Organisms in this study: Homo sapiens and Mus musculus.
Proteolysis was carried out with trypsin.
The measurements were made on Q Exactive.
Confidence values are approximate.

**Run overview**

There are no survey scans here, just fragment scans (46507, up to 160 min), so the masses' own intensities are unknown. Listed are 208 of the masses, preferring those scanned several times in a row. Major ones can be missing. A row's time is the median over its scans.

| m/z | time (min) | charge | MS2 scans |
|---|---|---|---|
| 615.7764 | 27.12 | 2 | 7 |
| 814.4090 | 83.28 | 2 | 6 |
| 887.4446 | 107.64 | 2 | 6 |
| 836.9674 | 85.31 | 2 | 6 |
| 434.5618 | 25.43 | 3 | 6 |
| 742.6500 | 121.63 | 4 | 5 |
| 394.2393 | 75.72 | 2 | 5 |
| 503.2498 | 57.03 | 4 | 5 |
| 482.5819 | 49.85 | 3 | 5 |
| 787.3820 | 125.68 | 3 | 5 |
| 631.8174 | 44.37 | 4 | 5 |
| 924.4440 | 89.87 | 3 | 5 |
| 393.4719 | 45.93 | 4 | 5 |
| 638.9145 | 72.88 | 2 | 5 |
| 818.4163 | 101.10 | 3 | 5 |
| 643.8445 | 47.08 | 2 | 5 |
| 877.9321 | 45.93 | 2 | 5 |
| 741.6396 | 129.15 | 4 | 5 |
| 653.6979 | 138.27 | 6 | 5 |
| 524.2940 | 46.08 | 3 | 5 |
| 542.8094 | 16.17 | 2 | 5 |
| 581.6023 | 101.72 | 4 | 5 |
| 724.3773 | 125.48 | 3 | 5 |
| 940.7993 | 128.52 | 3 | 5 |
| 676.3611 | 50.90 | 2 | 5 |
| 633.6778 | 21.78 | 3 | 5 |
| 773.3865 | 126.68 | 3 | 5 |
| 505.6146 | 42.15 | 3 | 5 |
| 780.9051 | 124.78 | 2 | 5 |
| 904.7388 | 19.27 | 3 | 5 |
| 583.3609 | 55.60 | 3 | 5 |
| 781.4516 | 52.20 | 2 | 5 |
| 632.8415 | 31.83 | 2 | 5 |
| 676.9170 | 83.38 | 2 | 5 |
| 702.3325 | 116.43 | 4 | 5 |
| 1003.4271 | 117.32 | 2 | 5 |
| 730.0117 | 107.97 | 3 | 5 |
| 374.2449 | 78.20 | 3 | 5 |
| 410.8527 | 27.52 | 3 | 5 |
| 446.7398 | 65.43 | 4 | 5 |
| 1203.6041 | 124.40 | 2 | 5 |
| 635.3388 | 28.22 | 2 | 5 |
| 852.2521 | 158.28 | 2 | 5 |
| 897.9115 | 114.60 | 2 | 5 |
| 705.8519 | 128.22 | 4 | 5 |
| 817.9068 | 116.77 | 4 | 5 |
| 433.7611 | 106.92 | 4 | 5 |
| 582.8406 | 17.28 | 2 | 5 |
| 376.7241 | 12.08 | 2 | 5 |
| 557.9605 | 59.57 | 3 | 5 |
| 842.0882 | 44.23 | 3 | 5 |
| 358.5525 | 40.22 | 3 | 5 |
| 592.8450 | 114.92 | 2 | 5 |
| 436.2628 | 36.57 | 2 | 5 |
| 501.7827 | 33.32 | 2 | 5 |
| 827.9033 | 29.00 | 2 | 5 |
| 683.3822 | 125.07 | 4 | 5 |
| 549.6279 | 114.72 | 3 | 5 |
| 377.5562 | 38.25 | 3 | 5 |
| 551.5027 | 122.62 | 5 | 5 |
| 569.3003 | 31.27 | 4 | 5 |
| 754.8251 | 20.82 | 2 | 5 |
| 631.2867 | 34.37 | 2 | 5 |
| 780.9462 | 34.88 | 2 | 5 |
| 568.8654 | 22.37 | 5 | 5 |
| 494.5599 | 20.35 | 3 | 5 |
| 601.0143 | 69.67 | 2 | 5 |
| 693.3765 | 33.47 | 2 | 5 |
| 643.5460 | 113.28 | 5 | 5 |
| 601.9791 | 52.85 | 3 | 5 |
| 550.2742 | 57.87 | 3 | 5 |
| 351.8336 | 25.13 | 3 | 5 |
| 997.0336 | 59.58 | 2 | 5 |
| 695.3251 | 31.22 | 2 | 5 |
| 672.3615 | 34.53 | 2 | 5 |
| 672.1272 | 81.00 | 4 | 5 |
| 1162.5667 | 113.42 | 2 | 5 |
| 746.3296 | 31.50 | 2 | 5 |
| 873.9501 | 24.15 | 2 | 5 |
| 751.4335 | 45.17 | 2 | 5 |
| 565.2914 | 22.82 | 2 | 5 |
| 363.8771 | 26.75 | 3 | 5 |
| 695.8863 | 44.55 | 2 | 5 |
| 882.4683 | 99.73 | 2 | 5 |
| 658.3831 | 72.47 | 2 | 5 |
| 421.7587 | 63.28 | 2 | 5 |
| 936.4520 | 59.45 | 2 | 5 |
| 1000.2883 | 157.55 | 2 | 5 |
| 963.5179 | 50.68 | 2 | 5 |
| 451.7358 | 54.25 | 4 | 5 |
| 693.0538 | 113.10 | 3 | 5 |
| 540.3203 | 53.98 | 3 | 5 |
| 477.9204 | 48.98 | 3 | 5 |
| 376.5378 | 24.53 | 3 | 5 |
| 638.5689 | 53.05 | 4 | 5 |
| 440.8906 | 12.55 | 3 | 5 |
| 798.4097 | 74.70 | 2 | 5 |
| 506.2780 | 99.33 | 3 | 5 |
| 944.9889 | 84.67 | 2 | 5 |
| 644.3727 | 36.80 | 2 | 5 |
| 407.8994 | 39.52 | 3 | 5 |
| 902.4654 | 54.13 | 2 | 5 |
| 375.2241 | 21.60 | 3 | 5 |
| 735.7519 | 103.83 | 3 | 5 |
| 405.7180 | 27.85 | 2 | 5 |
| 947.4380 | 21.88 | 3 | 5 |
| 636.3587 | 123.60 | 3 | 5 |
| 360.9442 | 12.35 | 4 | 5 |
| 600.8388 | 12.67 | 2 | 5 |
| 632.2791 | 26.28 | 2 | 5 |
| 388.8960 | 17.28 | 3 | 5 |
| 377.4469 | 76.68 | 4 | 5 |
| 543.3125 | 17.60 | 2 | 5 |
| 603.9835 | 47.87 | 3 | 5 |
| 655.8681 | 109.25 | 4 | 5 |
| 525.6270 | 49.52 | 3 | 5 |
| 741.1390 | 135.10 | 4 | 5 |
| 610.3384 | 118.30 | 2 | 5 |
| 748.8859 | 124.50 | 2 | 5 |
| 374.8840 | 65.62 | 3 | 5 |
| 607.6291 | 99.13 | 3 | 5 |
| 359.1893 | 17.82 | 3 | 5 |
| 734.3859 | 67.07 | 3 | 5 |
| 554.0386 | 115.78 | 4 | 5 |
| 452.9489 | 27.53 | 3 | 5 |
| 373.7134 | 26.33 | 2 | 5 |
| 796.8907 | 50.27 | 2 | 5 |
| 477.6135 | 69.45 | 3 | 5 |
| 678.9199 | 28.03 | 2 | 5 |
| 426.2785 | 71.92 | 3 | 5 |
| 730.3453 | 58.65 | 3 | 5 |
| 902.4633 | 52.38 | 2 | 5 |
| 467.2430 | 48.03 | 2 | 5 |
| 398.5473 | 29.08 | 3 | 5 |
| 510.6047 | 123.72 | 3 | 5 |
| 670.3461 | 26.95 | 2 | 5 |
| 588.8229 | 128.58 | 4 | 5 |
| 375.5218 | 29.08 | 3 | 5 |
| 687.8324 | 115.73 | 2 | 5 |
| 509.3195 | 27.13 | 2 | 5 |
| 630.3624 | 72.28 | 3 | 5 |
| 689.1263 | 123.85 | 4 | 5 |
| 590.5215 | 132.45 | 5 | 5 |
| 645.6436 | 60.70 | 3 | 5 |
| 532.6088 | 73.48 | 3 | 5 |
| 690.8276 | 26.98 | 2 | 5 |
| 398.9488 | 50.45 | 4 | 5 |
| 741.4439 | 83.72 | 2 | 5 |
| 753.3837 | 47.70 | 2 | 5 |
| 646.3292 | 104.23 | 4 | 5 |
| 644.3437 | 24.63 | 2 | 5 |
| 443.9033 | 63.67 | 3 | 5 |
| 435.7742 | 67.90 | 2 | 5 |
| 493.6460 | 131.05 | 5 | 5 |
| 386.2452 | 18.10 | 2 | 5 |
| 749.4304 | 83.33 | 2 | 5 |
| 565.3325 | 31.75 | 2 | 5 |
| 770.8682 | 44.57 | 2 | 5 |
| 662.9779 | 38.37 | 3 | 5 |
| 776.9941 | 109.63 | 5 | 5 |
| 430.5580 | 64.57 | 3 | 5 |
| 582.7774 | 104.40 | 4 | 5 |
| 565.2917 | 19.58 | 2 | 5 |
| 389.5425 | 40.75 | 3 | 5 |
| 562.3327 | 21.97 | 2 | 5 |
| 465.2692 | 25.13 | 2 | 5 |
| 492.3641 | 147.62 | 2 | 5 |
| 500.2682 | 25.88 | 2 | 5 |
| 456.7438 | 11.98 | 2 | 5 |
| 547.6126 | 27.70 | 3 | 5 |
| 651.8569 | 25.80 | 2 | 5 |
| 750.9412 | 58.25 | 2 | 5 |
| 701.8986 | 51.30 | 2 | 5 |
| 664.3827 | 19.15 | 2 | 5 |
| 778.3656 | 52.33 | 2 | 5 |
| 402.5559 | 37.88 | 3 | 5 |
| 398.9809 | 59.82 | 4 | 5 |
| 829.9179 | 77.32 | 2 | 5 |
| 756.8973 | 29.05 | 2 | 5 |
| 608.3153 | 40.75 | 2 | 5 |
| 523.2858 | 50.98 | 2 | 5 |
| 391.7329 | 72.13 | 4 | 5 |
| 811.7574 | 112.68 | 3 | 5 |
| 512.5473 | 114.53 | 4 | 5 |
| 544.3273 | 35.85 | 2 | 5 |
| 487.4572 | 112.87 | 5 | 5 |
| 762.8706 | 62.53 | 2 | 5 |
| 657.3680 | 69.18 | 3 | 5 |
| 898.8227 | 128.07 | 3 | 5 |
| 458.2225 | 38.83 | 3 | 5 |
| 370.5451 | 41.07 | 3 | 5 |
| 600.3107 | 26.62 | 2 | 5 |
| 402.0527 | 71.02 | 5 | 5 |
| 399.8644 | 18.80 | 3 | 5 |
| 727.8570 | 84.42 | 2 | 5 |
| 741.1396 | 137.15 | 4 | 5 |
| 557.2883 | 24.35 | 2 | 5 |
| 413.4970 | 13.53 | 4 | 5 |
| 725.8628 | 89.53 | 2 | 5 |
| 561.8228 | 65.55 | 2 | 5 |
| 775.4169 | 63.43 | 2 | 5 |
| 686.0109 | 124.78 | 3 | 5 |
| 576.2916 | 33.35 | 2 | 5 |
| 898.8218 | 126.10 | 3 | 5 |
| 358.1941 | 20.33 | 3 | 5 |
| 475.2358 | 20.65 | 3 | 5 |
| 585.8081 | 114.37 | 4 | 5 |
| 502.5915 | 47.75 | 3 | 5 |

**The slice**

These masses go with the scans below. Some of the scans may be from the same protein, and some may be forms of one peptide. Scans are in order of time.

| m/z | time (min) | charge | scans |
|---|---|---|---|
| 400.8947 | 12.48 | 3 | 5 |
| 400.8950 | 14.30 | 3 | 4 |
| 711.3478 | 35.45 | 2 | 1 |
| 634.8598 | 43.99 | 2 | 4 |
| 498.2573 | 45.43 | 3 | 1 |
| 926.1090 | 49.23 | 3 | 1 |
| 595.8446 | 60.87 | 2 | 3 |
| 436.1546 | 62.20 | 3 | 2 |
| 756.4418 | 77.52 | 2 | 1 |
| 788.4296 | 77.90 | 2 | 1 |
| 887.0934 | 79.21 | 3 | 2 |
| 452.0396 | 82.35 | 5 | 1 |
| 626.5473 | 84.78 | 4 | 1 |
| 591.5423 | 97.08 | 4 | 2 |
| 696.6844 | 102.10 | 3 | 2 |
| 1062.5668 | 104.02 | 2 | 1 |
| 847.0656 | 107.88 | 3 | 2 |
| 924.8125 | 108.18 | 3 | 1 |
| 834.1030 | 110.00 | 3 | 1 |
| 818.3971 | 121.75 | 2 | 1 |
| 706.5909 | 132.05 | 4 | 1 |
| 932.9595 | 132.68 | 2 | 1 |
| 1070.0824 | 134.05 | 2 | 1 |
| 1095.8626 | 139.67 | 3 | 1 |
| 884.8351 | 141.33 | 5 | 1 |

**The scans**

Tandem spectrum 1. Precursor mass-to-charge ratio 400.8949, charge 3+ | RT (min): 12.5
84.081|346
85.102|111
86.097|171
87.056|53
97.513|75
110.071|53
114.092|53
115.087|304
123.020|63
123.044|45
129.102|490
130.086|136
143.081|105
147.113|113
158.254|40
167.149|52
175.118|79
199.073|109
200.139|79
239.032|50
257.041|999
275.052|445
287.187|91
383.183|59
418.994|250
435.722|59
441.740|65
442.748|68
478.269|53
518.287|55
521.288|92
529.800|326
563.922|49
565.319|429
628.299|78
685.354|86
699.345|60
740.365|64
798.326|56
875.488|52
Likeliest peptide: AAAREEAKNIK (0.99)
Protein: tRNA methyltransferase 10 homolog C (TRMT10C, Q7L0Y3)
Peak labels: 84.081: immonium K-NH3, 86.097: immonium L/I, 87.056: immonium N, 115.087: a2, 129.102: y1-H2O, 130.086: y1-NH3, 143.081: b2, 147.113: y1, 287.187: y5²⁺, 521.288: y9-NH3²⁺, 529.800: y9²⁺, 565.319: y10²⁺, 628.299: b6, 699.345: b7

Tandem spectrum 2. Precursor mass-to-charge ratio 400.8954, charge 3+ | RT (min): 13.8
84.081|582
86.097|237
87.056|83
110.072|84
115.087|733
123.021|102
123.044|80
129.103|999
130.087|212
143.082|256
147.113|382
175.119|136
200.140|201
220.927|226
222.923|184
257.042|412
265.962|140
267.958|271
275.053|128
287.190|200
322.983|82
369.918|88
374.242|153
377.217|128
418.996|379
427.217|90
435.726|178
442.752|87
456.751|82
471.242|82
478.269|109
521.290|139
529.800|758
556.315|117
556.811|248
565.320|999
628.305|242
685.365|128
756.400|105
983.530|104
Same precursor as scan 1. Shared peaks include scan 1's b2, b6, y1, y5²⁺, y9²⁺ and y10²⁺.
Likeliest peptide: AAAREEAKNIK (0.99)
Protein: tRNA methyltransferase 10 homolog C (TRMT10C, Q7L0Y3)
Peak labels: 84.081: immonium K-NH3, 86.097: immonium L/I, 87.056: immonium N, 115.087: a2, 129.103: y1-H2O, 130.087: y1-NH3, 143.082: b2, 147.113: y1, 200.140: AK internal, 287.190: y5²⁺, 374.242: y3, 377.217: y10³⁺, 471.242: b9²⁺, 521.290: y9-NH3²⁺, 529.800: y9²⁺, 556.315: y10-H2O²⁺, 556.811: y10-NH3²⁺, 565.320: y10²⁺, 628.305: b6

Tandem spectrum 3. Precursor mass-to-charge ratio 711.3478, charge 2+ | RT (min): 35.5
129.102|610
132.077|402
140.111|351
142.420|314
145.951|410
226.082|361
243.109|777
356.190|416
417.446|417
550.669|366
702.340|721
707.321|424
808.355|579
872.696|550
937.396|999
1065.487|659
Likeliest peptide: NQLKETTEAAC[Carbamidomethyl]R selected as M+1 (0.90)
Protein: Glutathione S-transferase kappa 1 (GSTK1, Q9Y2Q3)
Peak labels: 226.082: b2-NH3, 243.109: b2, 356.190: b3, 808.355: y7, 937.396: y8, 1065.487: y9

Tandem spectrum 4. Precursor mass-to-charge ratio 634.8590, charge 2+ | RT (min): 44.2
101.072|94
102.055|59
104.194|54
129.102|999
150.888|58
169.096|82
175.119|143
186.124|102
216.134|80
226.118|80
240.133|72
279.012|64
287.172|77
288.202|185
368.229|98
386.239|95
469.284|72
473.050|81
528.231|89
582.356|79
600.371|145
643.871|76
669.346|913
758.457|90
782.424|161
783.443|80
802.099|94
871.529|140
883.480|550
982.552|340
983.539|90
Likeliest peptide: ASKVTLPPHYR (0.99)
Protein: Large ribosomal subunit protein uL24m (MRPL24, Q96A35)
Peak labels: 175.119: y1, 216.134: SK internal, 287.172: b3, 368.229: b4-H2O, 386.239: b4, 582.356: b6-H2O, 600.371: b6, 669.346: y5, 782.424: y6, 883.480: y7, 982.552: y8

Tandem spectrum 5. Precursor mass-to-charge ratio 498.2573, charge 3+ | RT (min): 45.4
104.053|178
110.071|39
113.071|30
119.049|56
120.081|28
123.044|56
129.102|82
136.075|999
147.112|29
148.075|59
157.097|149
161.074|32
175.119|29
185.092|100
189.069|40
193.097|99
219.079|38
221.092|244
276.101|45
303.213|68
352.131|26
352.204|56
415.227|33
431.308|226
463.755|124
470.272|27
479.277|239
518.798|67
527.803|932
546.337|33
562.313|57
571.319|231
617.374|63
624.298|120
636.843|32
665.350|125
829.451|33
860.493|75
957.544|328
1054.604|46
Likeliest peptide: YGMSPPGSVADKRK (0.99)
Protein: Large ribosomal subunit protein uL24m (MRPL24, Q96A35)
Peak labels: 104.053: immonium M, 129.102: y1-H2O, 136.075: immonium Y, 147.112: y1, 157.097: SP-CO internal, 161.074: GM-CO internal, 185.092: SP internal, 189.069: GM internal, 193.097: a2, 219.079: MS internal, 221.092: b2, 276.101: GMS internal, 303.213: y2, 352.131: b3, 431.308: y3, 470.272: y9-H2O²⁺, 479.277: y9²⁺, 518.798: y10-H2O²⁺, 527.803: y10²⁺, 546.337: y4, 562.313: y11-H2O²⁺, 571.319: y11²⁺, 617.374: y5, 636.843: y12²⁺, 665.350: y13²⁺, 860.493: y8, 957.544: y9, 1054.604: y10

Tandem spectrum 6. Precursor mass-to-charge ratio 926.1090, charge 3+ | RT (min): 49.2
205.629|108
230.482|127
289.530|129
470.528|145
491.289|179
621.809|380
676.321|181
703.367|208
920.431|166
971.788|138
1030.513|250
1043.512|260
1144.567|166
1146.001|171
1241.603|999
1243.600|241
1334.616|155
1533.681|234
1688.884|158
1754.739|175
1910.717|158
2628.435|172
Likeliest peptide: KGATTQNSEIC[Carbamidomethyl]SGQAPTPDQPDTSKR selected as M+2 (0.90)
Protein: Twinkle mtDNA helicase (TWNK, Q96RR1)
Peak labels: 491.289: y4, 703.367: y6, 920.431: y17-H2O²⁺, 1030.513: b10, 1043.512: y9, 1144.567: y10, 1241.603: y11, 1334.616: b13, 1533.681: b15

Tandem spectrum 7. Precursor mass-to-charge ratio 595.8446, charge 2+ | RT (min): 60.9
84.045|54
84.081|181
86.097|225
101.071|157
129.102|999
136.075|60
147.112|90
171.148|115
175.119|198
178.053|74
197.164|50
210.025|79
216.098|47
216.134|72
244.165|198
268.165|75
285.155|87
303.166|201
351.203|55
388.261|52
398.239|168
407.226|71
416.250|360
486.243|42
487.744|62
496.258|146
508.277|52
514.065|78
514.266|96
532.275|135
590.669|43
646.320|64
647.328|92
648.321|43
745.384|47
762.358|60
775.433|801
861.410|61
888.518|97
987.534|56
Likeliest peptide: SSKIPAVTYPK (0.99)
Protein: tRNA methyltransferase 10 homolog C (TRMT10C, Q7L0Y3)
Peak labels: 84.081: immonium K-NH3, 86.097: immonium L/I, 129.102: y1-H2O, 136.075: immonium Y, 147.112: y1, 216.134: SK internal, 244.165: y2, 268.165: PAV internal, 285.155: b3-H2O, 303.166: b3, 398.239: b4-H2O, 407.226: y3, 416.250: b4, 508.277: y4, 532.275: PAVTY internal, 775.433: y7, 888.518: y8

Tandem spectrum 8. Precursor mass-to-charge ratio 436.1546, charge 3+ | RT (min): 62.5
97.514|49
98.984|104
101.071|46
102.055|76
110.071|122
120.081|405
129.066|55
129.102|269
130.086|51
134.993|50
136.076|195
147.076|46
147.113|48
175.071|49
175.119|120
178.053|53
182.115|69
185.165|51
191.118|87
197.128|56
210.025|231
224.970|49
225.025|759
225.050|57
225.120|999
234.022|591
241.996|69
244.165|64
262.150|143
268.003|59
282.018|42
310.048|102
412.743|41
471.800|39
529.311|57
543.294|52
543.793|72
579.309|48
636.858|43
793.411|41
Likeliest peptide: no reliable match

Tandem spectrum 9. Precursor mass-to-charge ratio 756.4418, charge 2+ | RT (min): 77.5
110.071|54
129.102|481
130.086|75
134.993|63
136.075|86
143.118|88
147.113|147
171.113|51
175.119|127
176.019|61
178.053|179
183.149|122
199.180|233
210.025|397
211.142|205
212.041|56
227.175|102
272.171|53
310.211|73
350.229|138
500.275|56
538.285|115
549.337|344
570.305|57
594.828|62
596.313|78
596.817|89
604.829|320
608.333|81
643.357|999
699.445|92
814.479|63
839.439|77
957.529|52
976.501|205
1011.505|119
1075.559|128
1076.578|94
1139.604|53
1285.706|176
Likeliest peptide: LLPLVHQC[Carbamidomethyl]YLKK (0.99)
Protein: Glutaredoxin-2, mitochondrial (GLRX2, Q9NS18)
Peak labels: 110.071: immonium H, 129.102: y1-H2O, 130.086: y1-NH3, 136.075: immonium Y, 147.113: y1, 183.149: LP-CO internal, 199.180: a2, 211.142: LP internal, 227.175: b2, 310.211: PLV internal, 538.285: y8²⁺, 594.828: y9²⁺, 643.357: y10²⁺, 839.439: y6, 976.501: y7, 1075.559: y8, 1285.706: y10

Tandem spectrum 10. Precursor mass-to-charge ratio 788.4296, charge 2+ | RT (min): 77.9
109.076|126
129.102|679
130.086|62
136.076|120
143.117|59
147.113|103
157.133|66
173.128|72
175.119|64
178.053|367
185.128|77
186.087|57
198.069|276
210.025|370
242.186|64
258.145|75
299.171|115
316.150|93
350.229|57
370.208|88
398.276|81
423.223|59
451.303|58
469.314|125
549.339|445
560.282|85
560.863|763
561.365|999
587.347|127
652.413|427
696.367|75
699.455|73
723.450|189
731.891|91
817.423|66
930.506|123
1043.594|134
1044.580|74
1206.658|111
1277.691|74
Likeliest peptide: IANAYIIKEHFEK (0.99)
Protein: Regulator of microtubule dynamics protein 1 (RMDN1, Q96DB5)
Peak labels: 129.102: y1-H2O, 130.086: y1-NH3, 136.076: immonium Y, 147.113: y1, 157.133: a2, 185.128: b2, 258.145: y2-H2O, 299.171: b3, 370.208: b4, 423.223: y3, 560.282: y4, 696.367: y11²⁺, 731.891: y12²⁺, 817.423: y6, 930.506: y7, 1043.594: y8, 1206.658: y9, 1277.691: y10

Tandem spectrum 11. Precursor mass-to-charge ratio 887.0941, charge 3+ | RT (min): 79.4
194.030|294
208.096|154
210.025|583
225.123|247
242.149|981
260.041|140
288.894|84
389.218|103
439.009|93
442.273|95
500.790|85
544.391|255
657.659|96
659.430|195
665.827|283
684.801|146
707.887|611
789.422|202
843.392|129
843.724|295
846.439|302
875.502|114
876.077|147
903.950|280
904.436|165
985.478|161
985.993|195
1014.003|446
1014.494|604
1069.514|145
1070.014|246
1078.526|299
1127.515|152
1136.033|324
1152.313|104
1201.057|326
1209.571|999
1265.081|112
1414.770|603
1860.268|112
Likeliest peptide: IQFDEGYDNYPGQEKTDDLKKR (0.99)
Protein: Small ribosomal subunit protein mS31 (MRPS31, Q92665)
Peak labels: 225.123: b2-NH3, 242.149: b2, 389.218: b3, 544.391: y4, 659.430: y5, 707.887: y12²⁺, 789.422: y13²⁺, 846.439: y14²⁺, 875.502: y7, 903.950: y15²⁺, 985.478: y16²⁺, 1014.003: y17²⁺, 1069.514: y18-H2O²⁺, 1070.014: y18-NH3²⁺, 1078.526: y18²⁺, 1127.515: y19-NH3²⁺, 1136.033: y19²⁺, 1201.057: y20-NH3²⁺, 1209.571: y20²⁺, 1265.081: y21-NH3²⁺, 1414.770: y12

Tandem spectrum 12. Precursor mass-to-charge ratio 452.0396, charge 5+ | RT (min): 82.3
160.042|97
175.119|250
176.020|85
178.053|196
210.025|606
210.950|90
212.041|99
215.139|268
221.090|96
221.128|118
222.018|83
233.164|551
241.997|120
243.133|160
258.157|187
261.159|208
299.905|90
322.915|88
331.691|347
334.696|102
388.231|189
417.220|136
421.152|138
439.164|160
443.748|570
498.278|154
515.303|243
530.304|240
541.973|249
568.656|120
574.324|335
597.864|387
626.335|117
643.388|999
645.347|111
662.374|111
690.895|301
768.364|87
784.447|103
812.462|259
Likeliest peptide: YGMSPPGSVADKRKNPPWIR (0.90)
Protein: Large ribosomal subunit protein uL24m (MRPL24, Q96A35)
Peak labels: 175.119: y1, 221.090: b2, 334.696: y5²⁺, 421.152: b4-H2O, 439.164: b4, 541.973: y14³⁺, 574.324: y15³⁺, 597.864: y9²⁺, 690.895: y11²⁺, 812.462: y14²⁺

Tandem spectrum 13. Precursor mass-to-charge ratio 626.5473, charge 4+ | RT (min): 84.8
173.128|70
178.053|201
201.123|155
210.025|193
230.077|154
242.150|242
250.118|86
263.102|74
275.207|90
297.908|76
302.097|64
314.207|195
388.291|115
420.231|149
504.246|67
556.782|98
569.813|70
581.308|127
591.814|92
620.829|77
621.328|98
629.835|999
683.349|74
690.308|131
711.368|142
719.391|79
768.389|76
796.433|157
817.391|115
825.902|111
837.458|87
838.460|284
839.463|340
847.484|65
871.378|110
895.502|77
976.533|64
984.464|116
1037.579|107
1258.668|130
Compared with scan 11, the neutral mass is about 156.10 Da lighter. The peaks in common include scan 11's b2. Shifted by that mass, divided by the ion's charge: that scan's y4 to 388.291 (y3 here), y7 to 719.391 (y6 here), y12 to 1258.668 (y11 here), y12²⁺ to 629.835 (y11²⁺ here), y13²⁺ to 711.368 (y12²⁺ here).
Likeliest peptide: IQFDEGYDNYPGQEKTDDLKK (0.99)
Protein: Small ribosomal subunit protein mS31 (MRPS31, Q92665)
Peak labels: 230.077: DN internal, 242.150: b2, 263.102: FD internal, 275.207: y2, 302.097: DEG internal, 388.291: y3, 420.231: y11³⁺, 504.246: b4, 581.308: y10²⁺, 620.829: y11-H2O²⁺, 621.328: y11-NH3²⁺, 629.835: y11²⁺, 690.308: b6, 711.368: y12²⁺, 719.391: y6, 768.389: y13²⁺, 817.391: y14-NH3²⁺, 825.902: y14²⁺, 847.484: y7, 976.533: y8, 1258.668: y11
Likely co-fragmented peptide: ITAAVIEHLER (2+), giving 683.349: y5, 796.433: y6, 895.502: y7, 1037.579: y9

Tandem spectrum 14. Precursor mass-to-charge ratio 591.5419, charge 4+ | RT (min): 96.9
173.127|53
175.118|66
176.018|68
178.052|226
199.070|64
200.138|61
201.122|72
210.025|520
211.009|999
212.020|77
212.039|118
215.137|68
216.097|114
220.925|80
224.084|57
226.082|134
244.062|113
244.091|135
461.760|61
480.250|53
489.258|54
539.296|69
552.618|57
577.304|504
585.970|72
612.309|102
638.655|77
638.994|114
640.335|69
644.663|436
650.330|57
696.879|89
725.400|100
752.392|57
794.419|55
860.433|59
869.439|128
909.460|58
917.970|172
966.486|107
Likeliest peptide: NESTPPSEELELDKWKTTMK (0.90)
Protein: tRNA methyltransferase 10 homolog C (TRMT10C, Q7L0Y3)
Peak labels: 216.097: a2, 226.082: b2-H2O, 244.091: b2, 461.760: y7²⁺, 480.250: y4, 612.309: y15³⁺, 640.335: y10²⁺, 644.663: y16³⁺, 696.879: y11²⁺, 752.392: y12-H2O²⁺, 794.419: y6, 860.433: y14-H2O²⁺, 869.439: y14²⁺, 909.460: y15-NH3²⁺, 917.970: y15²⁺, 966.486: y16²⁺

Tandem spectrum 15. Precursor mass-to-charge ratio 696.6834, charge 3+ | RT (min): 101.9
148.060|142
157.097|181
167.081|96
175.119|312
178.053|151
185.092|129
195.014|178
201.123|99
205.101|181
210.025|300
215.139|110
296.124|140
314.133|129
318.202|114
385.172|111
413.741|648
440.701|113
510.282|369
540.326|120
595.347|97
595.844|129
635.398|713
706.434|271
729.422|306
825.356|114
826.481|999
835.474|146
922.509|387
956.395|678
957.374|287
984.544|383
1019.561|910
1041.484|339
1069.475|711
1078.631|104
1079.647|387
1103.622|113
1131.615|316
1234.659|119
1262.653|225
Likeliest peptide: TMDYRGTMIPSEAPLLHR (0.90)
Protein: Large ribosomal subunit protein uL24m (MRPL24, Q96A35)
Peak labels: 157.097: PS-CO internal, 167.081: PS-H2O internal, 175.119: y1, 185.092: PS internal, 205.101: a2, 296.124: PSE-H2O internal, 314.133: PSE internal, 318.202: y5²⁺, 385.172: PSEA internal, 510.282: y9²⁺, 635.398: y5, 706.434: y6, 825.356: b7, 835.474: y7, 922.509: y8, 956.395: b8, 1019.561: y9, 1041.484: a9, 1069.475: b9
Likely co-fragmented peptide: VALRTLGDTGFMPPDKITR (3+), giving 729.422: y6, 826.481: b8, 984.544: b10, 1131.615: b11, 1262.653: b12

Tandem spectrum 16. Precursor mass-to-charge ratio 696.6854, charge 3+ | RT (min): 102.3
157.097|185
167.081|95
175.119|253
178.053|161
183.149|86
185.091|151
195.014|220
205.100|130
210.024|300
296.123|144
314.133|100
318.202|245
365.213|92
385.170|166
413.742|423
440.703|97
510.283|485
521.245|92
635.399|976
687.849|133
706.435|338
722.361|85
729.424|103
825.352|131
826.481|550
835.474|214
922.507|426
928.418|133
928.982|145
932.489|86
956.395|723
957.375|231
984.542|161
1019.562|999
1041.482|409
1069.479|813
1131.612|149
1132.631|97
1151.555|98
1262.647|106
Same precursor as scan 15 and at about the same time. The peaks in common include scan 15's y1, y5, y5²⁺, y6, y7, y8, y9 and y9²⁺.
Likeliest peptide: TMDYRGTMIPSEAPLLHR (0.90)
Protein: Large ribosomal subunit protein uL24m (MRPL24, Q96A35)
Peak labels: 157.097: PS-CO internal, 167.081: PS-H2O internal, 175.119: y1, 185.091: PS internal, 205.100: a2, 296.123: PSE-H2O internal, 314.133: PSE internal, 318.202: y5²⁺, 385.170: PSEA internal, 510.283: y9²⁺, 635.399: y5, 706.435: y6, 825.352: b7, 835.474: y7, 922.507: y8, 956.395: b8, 1019.562: y9, 1041.482: a9, 1069.479: b9
Likely co-fragmented peptide: VALRTLGDTGFMPPDKITR (3+), giving 729.424: y6, 826.481: b8, 984.542: b10, 1131.612: b11, 1262.647: b12

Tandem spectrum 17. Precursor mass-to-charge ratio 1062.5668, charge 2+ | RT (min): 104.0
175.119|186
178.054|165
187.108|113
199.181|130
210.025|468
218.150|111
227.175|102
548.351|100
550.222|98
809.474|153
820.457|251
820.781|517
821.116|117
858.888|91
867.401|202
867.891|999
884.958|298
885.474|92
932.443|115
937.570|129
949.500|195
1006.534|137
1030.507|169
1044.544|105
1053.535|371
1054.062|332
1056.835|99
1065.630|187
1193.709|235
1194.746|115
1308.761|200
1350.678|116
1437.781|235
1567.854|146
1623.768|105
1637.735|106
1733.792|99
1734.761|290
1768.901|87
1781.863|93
Likeliest peptide: LLETTEEDKQKNFLFLR (0.99)
Protein: tRNA methyltransferase 10 homolog C (TRMT10C, Q7L0Y3)
Peak labels: 175.119: y1, 199.181: a2, 227.175: b2, 548.351: y4, 809.474: y6, 884.958: y14²⁺, 937.570: y7, 949.500: y15²⁺, 1054.062: precursor-NH3²⁺, 1065.630: y8, 1193.709: y9, 1308.761: y10, 1437.781: y11, 1768.901: y14

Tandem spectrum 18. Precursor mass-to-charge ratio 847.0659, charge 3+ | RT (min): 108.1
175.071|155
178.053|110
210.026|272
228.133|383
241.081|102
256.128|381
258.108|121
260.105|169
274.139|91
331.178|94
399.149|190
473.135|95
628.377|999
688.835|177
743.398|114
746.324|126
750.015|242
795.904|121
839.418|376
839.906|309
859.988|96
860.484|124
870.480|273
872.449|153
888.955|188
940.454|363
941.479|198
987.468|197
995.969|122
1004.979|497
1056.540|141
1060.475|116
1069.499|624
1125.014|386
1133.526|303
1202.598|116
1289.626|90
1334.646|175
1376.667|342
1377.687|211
Likeliest peptide: SSVQEECVSTISSSKDEDPLAATR (0.99)
Protein: tRNA methyltransferase 10 homolog C (TRMT10C, Q7L0Y3)
Peak labels: 175.071: b2, 228.133: VQ internal, 256.128: b3-H2O, 258.108: QE internal, 274.139: b3, 628.377: y6, 688.835: y13²⁺, 743.398: y7, 795.904: y15²⁺, 839.418: y16²⁺, 872.449: y8, 888.955: y17²⁺, 940.454: y18²⁺, 987.468: y9, 995.969: y19-H2O²⁺, 1004.979: y19²⁺, 1069.499: y20²⁺, 1125.014: y21-NH3²⁺, 1133.526: y21²⁺, 1202.598: y11, 1289.626: y12, 1376.667: y13

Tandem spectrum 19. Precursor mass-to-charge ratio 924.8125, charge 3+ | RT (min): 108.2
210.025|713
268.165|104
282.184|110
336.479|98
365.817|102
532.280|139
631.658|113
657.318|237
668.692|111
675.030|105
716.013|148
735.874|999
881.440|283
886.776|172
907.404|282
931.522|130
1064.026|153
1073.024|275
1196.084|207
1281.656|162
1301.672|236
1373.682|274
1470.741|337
Likeliest peptide: IPAVTYPKNESTPPSEELELDKWK selected as M+1 (0.90)
Protein: tRNA methyltransferase 10 homolog C (TRMT10C, Q7L0Y3)
Peak labels: 268.165: PAV internal, 282.184: b3, 657.318: PKNEST internal, 735.874: y12²⁺, 886.776: y23³⁺, 931.522: y7, 1064.026: y18²⁺, 1196.084: y20²⁺, 1301.672: b12, 1373.682: y11, 1470.741: y12

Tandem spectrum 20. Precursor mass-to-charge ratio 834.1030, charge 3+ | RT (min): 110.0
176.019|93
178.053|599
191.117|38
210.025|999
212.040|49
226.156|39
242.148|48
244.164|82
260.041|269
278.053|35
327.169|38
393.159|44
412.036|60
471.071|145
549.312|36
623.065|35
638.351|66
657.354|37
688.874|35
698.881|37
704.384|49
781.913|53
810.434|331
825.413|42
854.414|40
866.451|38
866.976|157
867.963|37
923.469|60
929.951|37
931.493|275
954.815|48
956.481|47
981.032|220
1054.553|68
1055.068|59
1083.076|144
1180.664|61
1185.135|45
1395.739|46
Likeliest peptide: MGFGFVEIGSVTPKPQEGNPRPR (0.90)
Protein: Dihydroorotate dehydrogenase (quinone), mitochondrial (DHODH, Q02127)
Peak labels: 393.159: b4, 638.351: y11²⁺, 688.874: y12²⁺, 810.434: y15²⁺, 866.976: y16²⁺, 931.493: y17²⁺, 981.032: y18²⁺, 1083.076: y20²⁺

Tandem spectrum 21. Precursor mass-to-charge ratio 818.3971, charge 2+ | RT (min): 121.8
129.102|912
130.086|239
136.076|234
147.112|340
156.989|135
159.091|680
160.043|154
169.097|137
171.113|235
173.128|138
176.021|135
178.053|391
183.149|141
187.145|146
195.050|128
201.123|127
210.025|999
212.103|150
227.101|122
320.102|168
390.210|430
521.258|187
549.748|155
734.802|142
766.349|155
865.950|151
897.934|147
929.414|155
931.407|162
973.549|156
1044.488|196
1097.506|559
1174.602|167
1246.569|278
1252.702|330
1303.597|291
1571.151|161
Likeliest peptide: LWDRNMDIAMGWK (0.90)
Protein: tRNA methyltransferase 10 homolog C (TRMT10C, Q7L0Y3)
Peak labels: 129.102: y1-H2O, 130.086: y1-NH3, 147.112: y1, 159.091: immonium W, 390.210: y3, 521.258: y4, 549.748: b9-NH3²⁺, 931.407: b7, 1044.488: b8, 1097.506: b9-H2O, 1246.569: b10, 1303.597: b11

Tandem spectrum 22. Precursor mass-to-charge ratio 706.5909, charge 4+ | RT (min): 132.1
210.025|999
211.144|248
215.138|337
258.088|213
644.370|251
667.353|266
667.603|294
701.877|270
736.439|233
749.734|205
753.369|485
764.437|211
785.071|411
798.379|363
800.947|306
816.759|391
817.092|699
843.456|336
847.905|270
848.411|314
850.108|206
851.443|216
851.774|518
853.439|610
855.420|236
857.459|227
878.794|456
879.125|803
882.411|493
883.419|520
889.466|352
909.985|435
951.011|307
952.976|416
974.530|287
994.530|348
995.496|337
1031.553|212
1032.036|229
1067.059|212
Likeliest peptide: GAQAMQFGQPLVFDMAYENYMKRK (0.60)
Protein: tRNA methyltransferase 10 homolog C (TRMT10C, Q7L0Y3), if the peptide is right
Peak labels: 798.379: y12²⁺, 847.905: y13²⁺, 848.411: y13²⁺ M+1, 952.976: y15²⁺

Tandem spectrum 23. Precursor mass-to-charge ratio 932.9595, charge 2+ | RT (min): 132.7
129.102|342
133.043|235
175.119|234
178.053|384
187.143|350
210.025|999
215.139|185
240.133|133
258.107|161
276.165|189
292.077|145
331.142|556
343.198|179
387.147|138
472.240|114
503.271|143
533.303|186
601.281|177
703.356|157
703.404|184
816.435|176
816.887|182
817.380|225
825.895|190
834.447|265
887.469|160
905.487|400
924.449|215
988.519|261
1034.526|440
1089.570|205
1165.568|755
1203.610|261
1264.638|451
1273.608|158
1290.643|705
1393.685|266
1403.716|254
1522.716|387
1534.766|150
Likeliest peptide: TLQEEVMEAMGIKETR (0.99)
Protein: Large ribosomal subunit protein uL24m (MRPL24, Q96A35)
Peak labels: 175.119: y1, 187.143: a2, 215.139: b2, 258.107: QE internal, 276.165: y2, 343.198: b3, 387.147: QEE internal, 472.240: b4, 533.303: y4, 601.281: b5, 703.404: y6, 816.435: y7-H2O, 816.887: y14-H2O²⁺, 817.380: y14-NH3²⁺, 825.895: y14²⁺, 834.447: y7, 887.469: y8-H2O, 905.487: y8, 924.449: precursor-NH3²⁺, 1034.526: y9, 1165.568: y10, 1264.638: y11, 1393.685: y12, 1522.716: y13

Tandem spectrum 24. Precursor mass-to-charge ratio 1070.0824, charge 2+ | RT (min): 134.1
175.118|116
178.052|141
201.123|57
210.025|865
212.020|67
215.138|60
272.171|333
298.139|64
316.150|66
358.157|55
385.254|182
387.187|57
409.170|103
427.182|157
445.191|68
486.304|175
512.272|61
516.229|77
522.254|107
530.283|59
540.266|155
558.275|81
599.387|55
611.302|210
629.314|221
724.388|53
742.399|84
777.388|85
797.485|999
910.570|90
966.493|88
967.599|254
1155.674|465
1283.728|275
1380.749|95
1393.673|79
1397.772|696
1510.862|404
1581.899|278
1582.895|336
Likeliest peptide: ELDSLALNQSTGLPTLTLPR (0.99)
Protein: Twinkle mtDNA helicase (TWNK, Q96RR1)
Peak labels: 175.118: y1, 201.123: SL internal, 215.138: a2, 272.171: y2, 298.139: LDS-H2O internal, 316.150: LDS internal, 358.157: b3, 385.254: y3, 387.187: DSLA internal, 427.182: b4-H2O, 445.191: b4, 486.304: y4, 530.283: a5, 540.266: b5-H2O, 558.275: b5, 599.387: y5, 611.302: b6-H2O, 629.314: b6, 724.388: b7-H2O, 742.399: b7, 797.485: y7, 910.570: y8, 966.493: b9-H2O, 967.599: y9, 1155.674: y11, 1283.728: y12, 1380.749: y13-NH3, 1397.772: y13, 1510.862: y14, 1581.899: y15, 1582.895: y15 M+1

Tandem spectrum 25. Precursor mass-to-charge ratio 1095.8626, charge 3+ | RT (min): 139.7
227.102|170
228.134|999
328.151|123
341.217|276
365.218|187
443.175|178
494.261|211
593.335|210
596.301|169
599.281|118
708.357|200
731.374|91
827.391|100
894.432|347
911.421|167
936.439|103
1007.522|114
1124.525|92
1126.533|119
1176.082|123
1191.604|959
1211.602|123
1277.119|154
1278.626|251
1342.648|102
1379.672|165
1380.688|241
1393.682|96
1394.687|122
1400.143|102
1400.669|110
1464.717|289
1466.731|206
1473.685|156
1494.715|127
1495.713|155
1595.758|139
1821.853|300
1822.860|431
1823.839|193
Likeliest peptide: LNIFDMMAVTKEAPETDTSPSLWDVEFAK (0.99)
Protein: Small ribosomal subunit protein mS31 (MRPS31, Q92665)
Peak labels: 227.102: PE internal, 228.134: b2, 328.151: PET internal, 341.217: b3, 365.218: y3, 443.175: PETD internal, 494.261: y4, 593.335: y5, 596.301: y10²⁺, 599.281: PSLWD internal, 708.357: y6, 894.432: y7, 911.421: y16²⁺, 936.439: b8, 1007.522: y8, 1191.604: y10, 1278.626: y11, 1379.672: y12, 1393.682: b12, 1394.687: b12 M+1, 1464.717: b13, 1494.715: y13, 1495.713: y13 M+1, 1595.758: y14, 1821.853: y16, 1822.860: y16 M+1

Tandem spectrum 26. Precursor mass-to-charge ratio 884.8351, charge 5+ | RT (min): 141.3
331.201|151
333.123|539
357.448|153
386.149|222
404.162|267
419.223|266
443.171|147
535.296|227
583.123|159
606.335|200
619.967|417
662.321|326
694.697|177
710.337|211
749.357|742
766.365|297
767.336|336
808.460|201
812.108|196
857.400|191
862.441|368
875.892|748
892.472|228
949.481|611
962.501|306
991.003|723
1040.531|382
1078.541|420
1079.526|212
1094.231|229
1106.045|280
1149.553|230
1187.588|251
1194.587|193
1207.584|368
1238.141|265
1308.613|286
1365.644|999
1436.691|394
Likeliest peptide: no peptide assigned

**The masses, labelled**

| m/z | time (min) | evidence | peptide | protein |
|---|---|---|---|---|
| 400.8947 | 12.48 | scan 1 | AAAREEAKNIK | TRMT10C |
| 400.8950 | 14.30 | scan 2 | AAAREEAKNIK | TRMT10C |
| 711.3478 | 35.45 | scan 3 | NQLKETTEAAC[Carbamidomethyl]R selected as M+1 | GSTK1 |
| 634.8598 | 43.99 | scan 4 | ASKVTLPPHYR | MRPL24 |
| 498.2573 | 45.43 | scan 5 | YGMSPPGSVADKRK | MRPL24 |
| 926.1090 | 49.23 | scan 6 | KGATTQNSEIC[Carbamidomethyl]SGQAPTPDQPDTSKR selected as M+2 | TWNK |
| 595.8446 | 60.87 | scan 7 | SSKIPAVTYPK | TRMT10C |
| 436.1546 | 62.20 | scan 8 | unknown | - |
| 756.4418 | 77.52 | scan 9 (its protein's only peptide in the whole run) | LLPLVHQC[Carbamidomethyl]YLKK | GLRX2 (rests on one peptide) |
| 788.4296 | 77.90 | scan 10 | IANAYIIKEHFEK | RMDN1 |
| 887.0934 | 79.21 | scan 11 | IQFDEGYDNYPGQEKTDDLKKR | MRPS31 |
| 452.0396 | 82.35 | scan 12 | YGMSPPGSVADKRKNPPWIR | MRPL24 |
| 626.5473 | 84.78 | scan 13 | IQFDEGYDNYPGQEKTDDLKK | MRPS31 |
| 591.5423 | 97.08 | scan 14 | NESTPPSEELELDKWKTTMK | TRMT10C |
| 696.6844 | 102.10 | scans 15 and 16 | TMDYRGTMIPSEAPLLHR | MRPL24 |
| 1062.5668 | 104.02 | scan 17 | LLETTEEDKQKNFLFLR | TRMT10C |
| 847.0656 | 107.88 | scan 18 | SSVQEECVSTISSSKDEDPLAATR | TRMT10C |
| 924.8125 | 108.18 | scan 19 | IPAVTYPKNESTPPSEELELDKWK selected as M+1 | TRMT10C |
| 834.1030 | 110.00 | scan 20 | MGFGFVEIGSVTPKPQEGNPRPR | DHODH |
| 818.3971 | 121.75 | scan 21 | LWDRNMDIAMGWK | TRMT10C |
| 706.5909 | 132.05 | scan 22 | GAQAMQFGQPLVFDMAYENYMKRK (uncertain) | TRMT10C, if the peptide is right |
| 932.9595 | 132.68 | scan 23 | TLQEEVMEAMGIKETR | MRPL24 |
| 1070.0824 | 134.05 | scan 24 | ELDSLALNQSTGLPTLTLPR | TWNK |
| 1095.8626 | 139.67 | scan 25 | LNIFDMMAVTKEAPETDTSPSLWDVEFAK | MRPS31 |
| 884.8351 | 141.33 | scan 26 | unknown | - |

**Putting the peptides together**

- Scans 1, 2, 7, 14, 17, 18, 19 and 21: 7 peptides of tRNA methyltransferase 10 homolog C (TRMT10C, Q7L0Y3). These scans cover residues 41-95 and 154-194 of its 403 residues. Scan 22 may belong here too.
- Scans 4, 5, 12, 15, 16 and 23: 5 peptides of Large ribosomal subunit protein uL24m (MRPL24, Q96A35). These scans cover residues 10-40, 101-118 and 193-208 of its 216 residues.
- Scans 6 and 24: 2 peptides of Twinkle mtDNA helicase (TWNK, Q96RR1). These scans cover residues 266-285 and 657-682 of its 684 residues.
- Scans 11, 13 and 25: 3 peptides of Small ribosomal subunit protein mS31 (MRPS31, Q92665). These scans cover residues 226-247 and 256-284 of its 395 residues.